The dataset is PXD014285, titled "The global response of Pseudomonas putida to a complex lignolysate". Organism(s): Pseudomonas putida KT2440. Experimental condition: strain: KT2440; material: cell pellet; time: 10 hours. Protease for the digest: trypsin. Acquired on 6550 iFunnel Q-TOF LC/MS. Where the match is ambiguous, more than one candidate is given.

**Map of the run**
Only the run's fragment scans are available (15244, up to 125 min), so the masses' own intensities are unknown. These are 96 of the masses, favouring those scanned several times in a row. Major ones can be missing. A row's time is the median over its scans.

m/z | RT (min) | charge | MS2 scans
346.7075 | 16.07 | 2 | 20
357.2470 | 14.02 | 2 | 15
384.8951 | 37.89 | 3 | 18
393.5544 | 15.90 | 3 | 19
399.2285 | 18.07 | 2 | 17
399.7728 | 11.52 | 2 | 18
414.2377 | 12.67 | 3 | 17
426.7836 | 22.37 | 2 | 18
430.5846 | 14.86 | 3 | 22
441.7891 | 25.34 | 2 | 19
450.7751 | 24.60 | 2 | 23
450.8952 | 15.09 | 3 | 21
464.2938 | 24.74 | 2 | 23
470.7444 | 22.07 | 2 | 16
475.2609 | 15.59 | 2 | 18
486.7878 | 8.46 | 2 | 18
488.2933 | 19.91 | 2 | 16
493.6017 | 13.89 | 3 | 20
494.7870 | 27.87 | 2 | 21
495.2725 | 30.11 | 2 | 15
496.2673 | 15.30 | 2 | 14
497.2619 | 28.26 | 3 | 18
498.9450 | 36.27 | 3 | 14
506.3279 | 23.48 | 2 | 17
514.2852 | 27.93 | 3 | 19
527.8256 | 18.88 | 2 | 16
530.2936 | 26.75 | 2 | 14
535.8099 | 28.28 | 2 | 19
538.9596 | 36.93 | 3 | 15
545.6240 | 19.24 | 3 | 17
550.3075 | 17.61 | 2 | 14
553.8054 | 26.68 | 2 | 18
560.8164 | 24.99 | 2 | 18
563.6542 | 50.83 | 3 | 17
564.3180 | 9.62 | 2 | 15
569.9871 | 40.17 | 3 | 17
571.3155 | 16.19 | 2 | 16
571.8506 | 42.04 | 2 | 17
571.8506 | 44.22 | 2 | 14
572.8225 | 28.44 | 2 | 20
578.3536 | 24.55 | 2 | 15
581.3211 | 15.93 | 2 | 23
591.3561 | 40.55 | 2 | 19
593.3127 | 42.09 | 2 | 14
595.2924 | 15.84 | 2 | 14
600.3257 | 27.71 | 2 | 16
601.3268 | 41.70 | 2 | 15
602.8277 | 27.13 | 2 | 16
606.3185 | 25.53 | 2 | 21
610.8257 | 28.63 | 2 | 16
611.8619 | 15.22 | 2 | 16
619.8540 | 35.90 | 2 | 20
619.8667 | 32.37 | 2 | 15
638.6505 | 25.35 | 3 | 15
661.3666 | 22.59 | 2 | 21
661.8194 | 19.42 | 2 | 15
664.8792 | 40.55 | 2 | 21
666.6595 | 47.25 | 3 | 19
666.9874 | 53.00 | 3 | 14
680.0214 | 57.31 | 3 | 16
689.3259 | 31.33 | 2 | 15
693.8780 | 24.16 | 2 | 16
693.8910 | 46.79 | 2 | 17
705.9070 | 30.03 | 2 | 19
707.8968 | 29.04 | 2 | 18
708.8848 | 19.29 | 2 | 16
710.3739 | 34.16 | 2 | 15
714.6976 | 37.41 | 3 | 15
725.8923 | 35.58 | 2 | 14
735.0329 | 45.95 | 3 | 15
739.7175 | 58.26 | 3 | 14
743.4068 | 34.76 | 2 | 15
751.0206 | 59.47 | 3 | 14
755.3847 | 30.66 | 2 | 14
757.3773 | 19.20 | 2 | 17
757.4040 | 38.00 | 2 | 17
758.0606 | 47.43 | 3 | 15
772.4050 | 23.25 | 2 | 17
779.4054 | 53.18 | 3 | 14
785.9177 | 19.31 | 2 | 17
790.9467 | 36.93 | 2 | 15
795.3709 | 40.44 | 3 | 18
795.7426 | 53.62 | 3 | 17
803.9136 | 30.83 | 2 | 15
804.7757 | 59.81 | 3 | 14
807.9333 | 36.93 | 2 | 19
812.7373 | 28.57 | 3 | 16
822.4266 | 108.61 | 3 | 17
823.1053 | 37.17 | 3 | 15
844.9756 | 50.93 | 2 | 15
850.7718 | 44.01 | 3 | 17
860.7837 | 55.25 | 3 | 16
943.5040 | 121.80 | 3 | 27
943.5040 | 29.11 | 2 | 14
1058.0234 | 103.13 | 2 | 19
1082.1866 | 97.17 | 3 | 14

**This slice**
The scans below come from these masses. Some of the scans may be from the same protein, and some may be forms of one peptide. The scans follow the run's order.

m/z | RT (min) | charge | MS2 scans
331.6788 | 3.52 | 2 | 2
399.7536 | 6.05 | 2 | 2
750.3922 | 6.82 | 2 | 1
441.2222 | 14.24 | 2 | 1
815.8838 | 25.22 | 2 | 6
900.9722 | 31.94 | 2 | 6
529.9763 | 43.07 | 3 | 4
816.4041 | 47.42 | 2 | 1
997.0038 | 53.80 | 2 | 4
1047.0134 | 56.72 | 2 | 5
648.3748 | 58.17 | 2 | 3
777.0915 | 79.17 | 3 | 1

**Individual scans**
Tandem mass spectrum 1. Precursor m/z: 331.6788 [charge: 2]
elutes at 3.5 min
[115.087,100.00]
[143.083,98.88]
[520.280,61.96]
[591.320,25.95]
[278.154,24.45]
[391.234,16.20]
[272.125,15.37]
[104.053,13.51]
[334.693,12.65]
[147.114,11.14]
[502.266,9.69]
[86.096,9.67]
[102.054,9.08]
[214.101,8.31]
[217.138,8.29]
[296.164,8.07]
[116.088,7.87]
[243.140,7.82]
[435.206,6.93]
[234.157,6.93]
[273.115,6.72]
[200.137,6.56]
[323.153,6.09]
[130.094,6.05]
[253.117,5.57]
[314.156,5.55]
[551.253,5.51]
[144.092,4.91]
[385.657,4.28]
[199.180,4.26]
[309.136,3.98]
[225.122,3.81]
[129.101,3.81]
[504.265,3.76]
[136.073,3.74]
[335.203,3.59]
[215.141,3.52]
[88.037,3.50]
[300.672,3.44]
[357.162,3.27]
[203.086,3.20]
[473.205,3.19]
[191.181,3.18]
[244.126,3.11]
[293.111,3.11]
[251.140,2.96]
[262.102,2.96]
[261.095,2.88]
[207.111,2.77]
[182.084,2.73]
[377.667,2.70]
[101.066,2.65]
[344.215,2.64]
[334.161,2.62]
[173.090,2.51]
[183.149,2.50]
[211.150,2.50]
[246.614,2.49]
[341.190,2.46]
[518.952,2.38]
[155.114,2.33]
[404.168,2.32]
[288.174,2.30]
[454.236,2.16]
Marked peaks: no assignments
Sequence: unassigned

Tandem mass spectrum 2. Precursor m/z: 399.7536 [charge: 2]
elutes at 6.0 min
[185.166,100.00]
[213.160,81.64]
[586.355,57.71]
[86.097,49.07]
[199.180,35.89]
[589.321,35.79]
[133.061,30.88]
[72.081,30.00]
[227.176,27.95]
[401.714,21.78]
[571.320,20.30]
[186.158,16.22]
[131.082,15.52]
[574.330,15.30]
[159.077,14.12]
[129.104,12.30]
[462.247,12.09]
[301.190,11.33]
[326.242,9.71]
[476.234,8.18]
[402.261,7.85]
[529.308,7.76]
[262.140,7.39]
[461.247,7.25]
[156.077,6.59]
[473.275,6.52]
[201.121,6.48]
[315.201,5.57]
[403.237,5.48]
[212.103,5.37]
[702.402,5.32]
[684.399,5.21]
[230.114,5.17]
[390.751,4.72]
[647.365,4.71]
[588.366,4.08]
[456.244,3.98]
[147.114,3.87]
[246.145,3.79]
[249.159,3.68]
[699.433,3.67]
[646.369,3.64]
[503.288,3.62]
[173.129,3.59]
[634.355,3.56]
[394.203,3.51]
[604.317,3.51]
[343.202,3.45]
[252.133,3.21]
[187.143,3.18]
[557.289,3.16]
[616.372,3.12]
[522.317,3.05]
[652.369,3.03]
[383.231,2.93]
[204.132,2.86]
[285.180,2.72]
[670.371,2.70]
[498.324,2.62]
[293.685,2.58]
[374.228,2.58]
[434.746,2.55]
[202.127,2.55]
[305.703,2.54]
Marked peaks: 147.114 [y(1) +K]; 204.132 [y(2) +G]; 301.190 [y(3) +P]; 473.275 [y(5) +TA]; 586.355 [y(6) +L]; 293.685 [y(6)++]; 699.433 [y(7) +I]; 213.160 [b(2) +VI]; 326.242 [b(3) +L]; 498.324 [b(5) +TA]; 129.104 [y(1)-H2O]; 456.244 [y(5)-NH3]; 185.166 [a(2)]; 390.751 [prec-H2O++]; 199.180 [int(IL-CO)]; 227.176 [int(IL)]; 383.231 [int(LTAP)]; 72.081 [V immonium]; 86.097 [L/I immonium]
Sequence: VILTAPGK
Match probability: 98%

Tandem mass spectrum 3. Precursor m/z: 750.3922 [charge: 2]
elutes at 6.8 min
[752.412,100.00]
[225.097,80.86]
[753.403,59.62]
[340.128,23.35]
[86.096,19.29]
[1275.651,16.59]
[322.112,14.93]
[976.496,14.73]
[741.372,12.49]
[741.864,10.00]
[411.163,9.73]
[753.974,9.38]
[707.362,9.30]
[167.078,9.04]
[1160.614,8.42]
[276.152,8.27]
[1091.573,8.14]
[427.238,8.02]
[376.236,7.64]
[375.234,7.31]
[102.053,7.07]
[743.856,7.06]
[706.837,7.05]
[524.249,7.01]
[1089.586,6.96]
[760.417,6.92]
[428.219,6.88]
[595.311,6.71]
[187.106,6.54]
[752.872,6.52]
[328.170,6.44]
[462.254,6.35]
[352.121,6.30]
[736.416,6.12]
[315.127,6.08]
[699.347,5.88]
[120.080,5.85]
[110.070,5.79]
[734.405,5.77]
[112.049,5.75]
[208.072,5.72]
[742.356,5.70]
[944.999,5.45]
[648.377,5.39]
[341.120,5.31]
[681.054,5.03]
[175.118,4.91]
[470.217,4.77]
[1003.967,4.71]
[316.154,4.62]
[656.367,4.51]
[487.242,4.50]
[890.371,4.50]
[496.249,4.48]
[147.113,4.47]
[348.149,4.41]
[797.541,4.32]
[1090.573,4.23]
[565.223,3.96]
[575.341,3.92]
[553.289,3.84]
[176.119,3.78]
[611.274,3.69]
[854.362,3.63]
Marked peaks: no assignments
Sequence: no confident match
Seems to contain ions of: SHDALSENALSVEK (2+), giving 147.113 [y(1)]; 225.097 [b(2)]; 340.128 [b(3)]; 411.163 [b(4)]; 462.254 [y(4)]; 524.249 [b(5)]; 575.341 [y(5)]; 611.274 [b(6)]; 760.417 [y(7)]; 854.362 [b(8)]; 976.496 [y(9)]; 1089.586 [y(10)]; 1160.614 [y(11)]; 1275.651 [y(12)]

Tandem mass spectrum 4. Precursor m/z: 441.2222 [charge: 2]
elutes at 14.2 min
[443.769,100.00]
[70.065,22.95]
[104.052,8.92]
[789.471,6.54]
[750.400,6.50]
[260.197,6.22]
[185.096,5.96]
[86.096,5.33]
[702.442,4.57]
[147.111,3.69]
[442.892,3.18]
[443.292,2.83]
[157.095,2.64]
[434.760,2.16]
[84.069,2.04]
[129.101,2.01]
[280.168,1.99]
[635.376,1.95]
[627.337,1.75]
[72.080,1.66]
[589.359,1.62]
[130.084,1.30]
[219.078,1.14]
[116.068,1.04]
Marked peaks: 147.111 [y(1) +K]; 260.197 [y(2) +L]; 635.376 [y(5) +DLF]; 750.400 [y(6) +D]; 129.101 [y(1)-H2O]; 130.084 [y(1)-NH3]; 219.078 [a(2)]; 86.096 [L/I immonium]; 104.052 [M immonium]
Sequence: MDDLFLK
Match probability: 98%

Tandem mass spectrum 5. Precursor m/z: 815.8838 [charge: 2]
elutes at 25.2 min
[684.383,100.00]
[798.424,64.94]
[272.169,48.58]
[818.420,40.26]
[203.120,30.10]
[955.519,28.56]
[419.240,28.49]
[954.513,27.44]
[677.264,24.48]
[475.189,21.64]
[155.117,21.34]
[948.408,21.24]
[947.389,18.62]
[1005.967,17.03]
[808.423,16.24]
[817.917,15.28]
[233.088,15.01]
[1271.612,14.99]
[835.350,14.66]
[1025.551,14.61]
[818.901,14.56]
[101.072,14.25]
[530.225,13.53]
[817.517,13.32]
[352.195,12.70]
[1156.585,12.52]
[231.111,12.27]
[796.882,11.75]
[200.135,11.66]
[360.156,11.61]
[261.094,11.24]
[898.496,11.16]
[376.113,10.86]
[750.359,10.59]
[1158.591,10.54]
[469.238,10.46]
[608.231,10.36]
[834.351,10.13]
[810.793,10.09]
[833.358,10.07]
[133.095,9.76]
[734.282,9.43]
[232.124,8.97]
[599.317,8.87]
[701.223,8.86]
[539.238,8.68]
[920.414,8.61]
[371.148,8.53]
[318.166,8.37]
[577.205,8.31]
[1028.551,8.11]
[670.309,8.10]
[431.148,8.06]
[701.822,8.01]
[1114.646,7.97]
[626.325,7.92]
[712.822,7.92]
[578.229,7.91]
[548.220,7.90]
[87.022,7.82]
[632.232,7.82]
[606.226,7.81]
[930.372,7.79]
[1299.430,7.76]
Marked peaks: 272.169 [y(2) +PR]; 419.240 [y(3) +F]; 684.383 [y(6) +PPA]; 798.424 [y(7) +N]; 954.513 [y(9) +GV]; 1025.551 [y(10) +A]; 1156.585 [y(11) +M]; 1271.612 [y(12) +D]; 360.156 [b(3) +VME]; 475.189 [b(4) +D]; 606.226 [b(5) +M]; 677.264 [b(6) +A]; 734.282 [b(7) +G]; 833.358 [b(8) +V]; 947.389 [b(9) +N]; 930.372 [b(9)-NH3]; 203.120 [a(2)]; 578.229 [a(5)]; 955.519 [y(9) 13C]
Sequence: VMEDMAGVNPPAFPR
Match probability: 99%

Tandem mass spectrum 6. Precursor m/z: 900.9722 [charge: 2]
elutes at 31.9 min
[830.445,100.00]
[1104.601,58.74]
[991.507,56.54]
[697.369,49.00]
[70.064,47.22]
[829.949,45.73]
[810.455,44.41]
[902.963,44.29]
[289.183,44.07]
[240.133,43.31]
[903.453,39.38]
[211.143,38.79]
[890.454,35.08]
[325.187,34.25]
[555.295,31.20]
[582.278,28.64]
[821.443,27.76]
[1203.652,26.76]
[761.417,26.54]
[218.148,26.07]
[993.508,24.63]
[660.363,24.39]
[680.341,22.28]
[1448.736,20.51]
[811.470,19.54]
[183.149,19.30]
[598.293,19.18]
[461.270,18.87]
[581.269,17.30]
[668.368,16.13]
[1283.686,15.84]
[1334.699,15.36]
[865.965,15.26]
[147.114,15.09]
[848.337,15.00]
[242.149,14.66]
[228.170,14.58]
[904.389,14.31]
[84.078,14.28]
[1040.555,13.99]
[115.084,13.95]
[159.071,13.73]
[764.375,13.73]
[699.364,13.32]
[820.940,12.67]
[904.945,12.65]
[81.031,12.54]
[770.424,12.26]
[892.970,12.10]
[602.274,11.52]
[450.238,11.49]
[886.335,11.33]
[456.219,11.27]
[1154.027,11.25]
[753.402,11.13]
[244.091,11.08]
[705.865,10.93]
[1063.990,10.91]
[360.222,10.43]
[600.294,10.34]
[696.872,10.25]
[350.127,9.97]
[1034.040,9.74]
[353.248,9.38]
Marked peaks: 147.114 [y(1) +K]; 218.148 [y(2) +A]; 289.183 [y(3) +A]; 360.222 [y(4) +A]; 461.270 [y(5) +T]; 660.363 [y(8) +GAA]; 761.417 [y(9) +T]; 890.454 [y(10) +E]; 991.507 [y(11) +T]; 1104.601 [y(12) +I]; 1203.652 [y(13) +V]; 1334.699 [y(14) +M]; 1448.736 [y(15) +N]; 829.949 [y(17)++ +PL]; 240.133 [b(3) +AAP]; 598.293 [b(6) +LNM]; 697.369 [b(7) +V]; 810.455 [b(8) +I]; 1040.555 [b(10) +TE]; 820.940 [y(17)-H2O++]; 821.443 [y(17)-NH3++]; 450.238 [b(5)-NH3]; 581.269 [b(6)-NH3]; 680.341 [b(7)-NH3]; 183.149 [int(PL-CO)]; 211.143 [int(PL)]; 325.187 [int(PLN)]; 555.295 [int(PLNMV)]; 70.064 [P immonium]
Sequence: AAPLNMVITETGAATAAAK
Match probability: 99%

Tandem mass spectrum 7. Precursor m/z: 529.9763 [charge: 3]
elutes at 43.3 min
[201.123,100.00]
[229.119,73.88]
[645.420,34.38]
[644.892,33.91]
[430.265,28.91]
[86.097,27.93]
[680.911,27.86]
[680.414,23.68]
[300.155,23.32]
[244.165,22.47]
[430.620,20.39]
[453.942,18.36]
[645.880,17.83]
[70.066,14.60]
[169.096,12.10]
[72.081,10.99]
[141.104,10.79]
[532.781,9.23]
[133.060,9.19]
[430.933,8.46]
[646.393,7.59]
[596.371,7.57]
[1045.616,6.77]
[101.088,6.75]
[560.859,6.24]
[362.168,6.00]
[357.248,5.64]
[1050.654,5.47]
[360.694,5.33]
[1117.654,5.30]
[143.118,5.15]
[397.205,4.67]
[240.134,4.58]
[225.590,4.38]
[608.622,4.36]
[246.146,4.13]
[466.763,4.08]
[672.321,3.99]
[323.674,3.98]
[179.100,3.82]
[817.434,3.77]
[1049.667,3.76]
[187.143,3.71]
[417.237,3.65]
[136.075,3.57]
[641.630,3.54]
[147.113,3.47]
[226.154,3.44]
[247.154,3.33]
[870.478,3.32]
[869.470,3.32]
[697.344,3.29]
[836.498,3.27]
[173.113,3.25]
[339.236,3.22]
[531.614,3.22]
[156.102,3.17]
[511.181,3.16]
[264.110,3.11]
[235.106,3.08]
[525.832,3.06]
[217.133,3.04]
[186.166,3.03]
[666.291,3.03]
Marked peaks: 147.113 [y(1) +K]; 244.165 [y(2) +P]; 357.248 [y(3) +I]; 596.371 [y(11)++]; 644.892 [y(12)++ +P]; 430.265 [y(12)+++]; 680.414 [y(13)++ +A]; 453.942 [y(13)+++]; 229.119 [b(2) +DI]; 300.155 [b(3) +A]; 397.205 [b(4) +P]; 226.154 [y(2)-H2O]; 339.236 [y(3)-H2O]; 836.498 [y(7)-NH3]; 201.123 [a(2)]; 141.104 [int(AP-CO)]; 169.096 [int(AP)]; 240.134 [int(APA)]; 70.066 [P immonium]; 72.081 [V immonium]; 86.097 [L/I immonium]; 680.911 [y(13)++ 13C]
Sequence: DIAPAAPVHFLVIPK
Match probability: 99%

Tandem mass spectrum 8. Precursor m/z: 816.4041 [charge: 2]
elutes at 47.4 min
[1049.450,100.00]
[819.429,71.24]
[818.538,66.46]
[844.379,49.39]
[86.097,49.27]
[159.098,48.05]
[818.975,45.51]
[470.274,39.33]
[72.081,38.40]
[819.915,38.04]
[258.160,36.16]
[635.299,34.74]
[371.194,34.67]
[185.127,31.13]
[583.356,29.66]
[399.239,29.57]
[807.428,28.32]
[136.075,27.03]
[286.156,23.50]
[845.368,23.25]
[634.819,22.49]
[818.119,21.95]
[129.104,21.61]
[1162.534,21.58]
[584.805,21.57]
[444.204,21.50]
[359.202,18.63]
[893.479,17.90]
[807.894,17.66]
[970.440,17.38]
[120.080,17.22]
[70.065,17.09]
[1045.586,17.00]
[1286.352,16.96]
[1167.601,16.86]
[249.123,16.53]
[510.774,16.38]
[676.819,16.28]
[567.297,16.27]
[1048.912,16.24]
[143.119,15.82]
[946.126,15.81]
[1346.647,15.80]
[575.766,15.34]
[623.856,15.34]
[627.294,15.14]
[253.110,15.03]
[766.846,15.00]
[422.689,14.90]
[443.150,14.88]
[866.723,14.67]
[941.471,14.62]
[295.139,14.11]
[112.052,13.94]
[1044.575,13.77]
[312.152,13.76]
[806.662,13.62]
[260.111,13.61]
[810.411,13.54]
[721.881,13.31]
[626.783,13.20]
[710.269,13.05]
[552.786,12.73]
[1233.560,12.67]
Marked peaks: 359.202 [y(3) +PSR]; 1049.450 [y(9)]; 1162.534 [y(10) +L]; 1233.560 [y(11) +A]; 1346.647 [y(12) +L]; 286.156 [b(2) +WV]; 399.239 [b(3) +L]; 470.274 [b(4) +A]; 583.356 [b(5) +L]; 258.160 [a(2)]; 807.894 [prec-NH3++]; 70.065 [P immonium]; 72.081 [V immonium]; 86.097 [L/I immonium]; 120.080 [F immonium]
Sequence: WVLALPEFSDDPSR
Match probability: 90%

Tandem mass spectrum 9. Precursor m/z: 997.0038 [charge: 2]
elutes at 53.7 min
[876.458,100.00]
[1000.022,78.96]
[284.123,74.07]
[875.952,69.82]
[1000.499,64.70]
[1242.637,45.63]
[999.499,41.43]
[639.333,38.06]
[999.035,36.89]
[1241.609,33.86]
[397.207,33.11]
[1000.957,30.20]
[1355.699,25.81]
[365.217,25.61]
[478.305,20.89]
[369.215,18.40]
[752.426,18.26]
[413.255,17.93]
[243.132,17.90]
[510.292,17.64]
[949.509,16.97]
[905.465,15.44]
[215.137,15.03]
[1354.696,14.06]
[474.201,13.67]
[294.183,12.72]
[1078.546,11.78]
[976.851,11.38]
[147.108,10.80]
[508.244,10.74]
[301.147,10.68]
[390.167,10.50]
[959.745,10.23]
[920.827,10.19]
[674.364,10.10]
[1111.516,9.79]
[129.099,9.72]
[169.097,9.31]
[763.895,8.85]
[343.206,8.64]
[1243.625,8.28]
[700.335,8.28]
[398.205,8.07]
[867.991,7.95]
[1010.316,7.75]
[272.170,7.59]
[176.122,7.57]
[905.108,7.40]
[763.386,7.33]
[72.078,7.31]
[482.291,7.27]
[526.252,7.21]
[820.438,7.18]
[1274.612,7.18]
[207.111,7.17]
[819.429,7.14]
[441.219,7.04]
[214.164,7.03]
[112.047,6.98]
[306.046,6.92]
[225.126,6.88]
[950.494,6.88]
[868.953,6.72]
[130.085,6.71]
Marked peaks: 294.183 [y(2) +FK]; 365.217 [y(3) +A]; 478.305 [y(4) +L]; 949.509 [y(8)]; 1078.546 [y(9) +E]; 1241.609 [y(10) +Y]; 1354.696 [y(11) +I]; 875.952 [y(15)++]; 243.132 [b(2) +EI]; 526.252 [b(5) +PAD]; 639.333 [b(6) +I]; 752.426 [b(7) +I]; 130.085 [y(1)-NH3]; 225.126 [b(2)-H2O]; 508.244 [b(5)-H2O]; 215.137 [a(2)]; 284.123 [int(PAD)]; 397.207 [int(IPAD)]; 510.292 [int(PADII)]; 876.458 [y(15)++ 13C]
Sequence: EIPADIIYEDDQILAFK
Match probability: 99%

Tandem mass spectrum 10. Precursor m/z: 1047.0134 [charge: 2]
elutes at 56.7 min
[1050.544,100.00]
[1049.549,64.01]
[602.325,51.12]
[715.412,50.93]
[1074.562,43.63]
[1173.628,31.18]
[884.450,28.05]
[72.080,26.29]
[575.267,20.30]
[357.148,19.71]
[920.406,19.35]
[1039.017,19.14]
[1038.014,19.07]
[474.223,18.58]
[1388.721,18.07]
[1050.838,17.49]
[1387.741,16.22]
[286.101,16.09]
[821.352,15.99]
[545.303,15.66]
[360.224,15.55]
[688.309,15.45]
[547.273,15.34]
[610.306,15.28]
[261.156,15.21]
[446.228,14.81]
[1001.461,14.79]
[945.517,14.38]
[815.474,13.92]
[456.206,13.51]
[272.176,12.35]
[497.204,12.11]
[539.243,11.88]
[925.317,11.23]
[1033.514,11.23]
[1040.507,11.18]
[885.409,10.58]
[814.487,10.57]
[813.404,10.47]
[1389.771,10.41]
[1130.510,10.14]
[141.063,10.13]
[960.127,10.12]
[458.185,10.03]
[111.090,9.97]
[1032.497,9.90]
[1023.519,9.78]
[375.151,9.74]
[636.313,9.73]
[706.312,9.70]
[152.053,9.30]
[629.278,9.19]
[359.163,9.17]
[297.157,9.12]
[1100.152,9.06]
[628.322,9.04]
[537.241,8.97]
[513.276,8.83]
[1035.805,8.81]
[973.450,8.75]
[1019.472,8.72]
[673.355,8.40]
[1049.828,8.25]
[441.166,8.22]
Marked peaks: 261.156 [y(2) +NK]; 360.224 [y(3) +V]; 545.303 [y(5) +GQ]; 602.325 [y(6) +G]; 715.412 [y(7) +L]; 814.487 [y(8) +V]; 945.517 [y(9) +M]; 1074.562 [y(10) +E]; 1173.628 [y(11) +V]; 1387.741 [y(13) +DV]; 474.223 [b(5)]; 575.267 [b(6) +T]; 706.312 [b(7) +M]; 920.406 [b(9) +DV]; 1019.472 [b(10) +V]; 456.206 [b(5)-H2O]; 1001.461 [b(10)-H2O]; 1130.510 [b(11)-H2O]; 446.228 [a(5)]; 547.273 [a(6)]; 1038.014 [prec-H2O++]; 375.151 [int(TDSA)]; 72.080 [V immonium]
Sequence: VTDSATMDVVEMVLGGQVNK
Match probability: 99%

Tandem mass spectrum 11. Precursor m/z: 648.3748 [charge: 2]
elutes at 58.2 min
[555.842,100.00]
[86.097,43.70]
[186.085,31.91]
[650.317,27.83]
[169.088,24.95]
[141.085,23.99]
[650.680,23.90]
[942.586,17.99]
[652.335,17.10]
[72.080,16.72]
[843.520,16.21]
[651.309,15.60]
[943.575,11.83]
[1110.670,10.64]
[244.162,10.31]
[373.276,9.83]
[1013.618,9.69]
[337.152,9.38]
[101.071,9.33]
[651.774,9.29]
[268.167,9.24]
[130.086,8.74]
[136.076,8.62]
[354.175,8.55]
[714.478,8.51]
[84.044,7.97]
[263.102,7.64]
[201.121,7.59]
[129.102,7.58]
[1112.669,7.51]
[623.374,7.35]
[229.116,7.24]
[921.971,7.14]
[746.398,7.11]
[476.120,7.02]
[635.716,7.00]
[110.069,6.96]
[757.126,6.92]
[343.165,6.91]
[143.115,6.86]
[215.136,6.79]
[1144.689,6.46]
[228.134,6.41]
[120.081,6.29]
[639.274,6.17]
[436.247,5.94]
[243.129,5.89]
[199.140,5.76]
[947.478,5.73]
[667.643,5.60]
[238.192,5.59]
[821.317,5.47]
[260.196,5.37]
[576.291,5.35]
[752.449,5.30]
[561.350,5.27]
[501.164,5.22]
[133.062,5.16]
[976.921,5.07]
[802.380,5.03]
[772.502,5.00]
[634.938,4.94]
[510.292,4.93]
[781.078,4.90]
Marked peaks: 260.196 [y(2) +LK]; 373.276 [y(3) +L]; 714.478 [y(6) +IID]; 843.520 [y(7) +E]; 942.586 [y(8) +V]; 1013.618 [y(9) +A]; 1110.670 [y(10) +P]; 555.842 [y(10)++]; 186.085 [b(2) +AN]; 354.175 [b(4) +PA]; 129.102 [y(1)-H2O]; 130.086 [y(1)-NH3]; 337.152 [b(4)-NH3]; 201.121 [int(VE-CO)]; 229.116 [int(VE)]; 268.167 [int(PAV)]; 510.292 [int(PAVEI)]; 623.374 [int(PAVEII)]; 72.080 [V immonium]; 84.044 [E-H2O immonium]; 86.097 [L/I immonium]
Sequence: ANPAVEIIDLLK
Match probability: 99%

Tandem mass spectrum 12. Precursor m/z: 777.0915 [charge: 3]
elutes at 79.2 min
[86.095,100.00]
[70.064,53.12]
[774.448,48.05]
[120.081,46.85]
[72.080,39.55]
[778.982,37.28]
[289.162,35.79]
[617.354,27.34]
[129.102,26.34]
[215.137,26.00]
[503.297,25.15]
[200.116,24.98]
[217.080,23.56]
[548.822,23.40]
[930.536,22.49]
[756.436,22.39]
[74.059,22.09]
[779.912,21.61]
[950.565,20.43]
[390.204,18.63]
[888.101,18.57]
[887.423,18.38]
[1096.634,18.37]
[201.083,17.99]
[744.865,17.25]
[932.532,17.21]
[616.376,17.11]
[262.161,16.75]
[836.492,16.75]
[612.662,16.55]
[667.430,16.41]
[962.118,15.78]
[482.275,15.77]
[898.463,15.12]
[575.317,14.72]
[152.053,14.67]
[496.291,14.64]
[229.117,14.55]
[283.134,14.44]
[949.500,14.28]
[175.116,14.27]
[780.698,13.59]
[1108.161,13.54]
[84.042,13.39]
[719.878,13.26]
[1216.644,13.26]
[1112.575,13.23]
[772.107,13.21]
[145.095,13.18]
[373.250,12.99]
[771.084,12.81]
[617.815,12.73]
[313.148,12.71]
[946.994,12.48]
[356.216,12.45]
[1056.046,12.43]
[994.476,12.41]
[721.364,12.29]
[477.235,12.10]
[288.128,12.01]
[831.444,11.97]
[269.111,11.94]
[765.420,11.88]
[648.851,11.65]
Marked peaks: 175.116 [y(1) +R]; 289.162 [y(2) +N]; 390.204 [y(3) +T]; 503.297 [y(4) +I]; 616.376 [y(5) +L]; 774.448 [y(7) +GT]; 930.536 [y(9) +GV]; 836.492 [b(8)]; 1096.634 [b(10) +IF]; 756.436 [y(7)-H2O]; 932.532 [b(9)-NH3]; 771.084 [prec-H2O+++]; 356.216 [int(LLE)]; 477.235 [int(IFTD)]; 70.064 [P immonium]; 72.080 [V immonium]; 74.059 [T immonium]; 86.095 [L/I immonium]; 120.081 [F immonium]
Sequence: VPNAVLLEIFTDSGVGTLITNR
Match probability: 90%

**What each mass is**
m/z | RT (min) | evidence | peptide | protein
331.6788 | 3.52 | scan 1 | not assigned | -
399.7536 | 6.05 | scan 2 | VILTAPGK | gapB
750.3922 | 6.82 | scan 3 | not assigned | -
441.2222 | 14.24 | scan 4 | MDDLFLK | hinT
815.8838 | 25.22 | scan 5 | VMEDMAGVNPPAFPR | gapB
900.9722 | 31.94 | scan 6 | AAPLNMVITETGAATAAAK | gapB
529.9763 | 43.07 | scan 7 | DIAPAAPVHFLVIPK | hinT
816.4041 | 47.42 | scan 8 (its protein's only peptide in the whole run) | WVLALPEFSDDPSR | iscX (rests on one peptide)
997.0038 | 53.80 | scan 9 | EIPADIIYEDDQILAFK | hinT
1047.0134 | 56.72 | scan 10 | VTDSATMDVVEMVLGGQVNK | argB
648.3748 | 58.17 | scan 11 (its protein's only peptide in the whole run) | ANPAVEIIDLLK | speC (rests on one peptide)
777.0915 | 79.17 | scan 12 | VPNAVLLEIFTDSGVGTLITNR | argB

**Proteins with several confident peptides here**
- Scans 2, 5 and 6: 3 peptides of Glyceraldehyde-3-phosphate dehydrogenase (gapB, Q88KZ0). These scans cover residues 264-271, 346-364 and 473-487 of its 487 residues.
- Scans 4, 7 and 9: 3 peptides of Aminoacyl-adenylate hydrolase/purine nucleoside phosphoramidase (hinT, Q88QR0). These scans cover residues 1-7 and 12-43 of its 112 residues.
- Scans 10 and 12: 2 peptides of Acetylglutamate kinase (argB, P59300). These scans cover residues 91-110 and 277-298 of its 301 residues.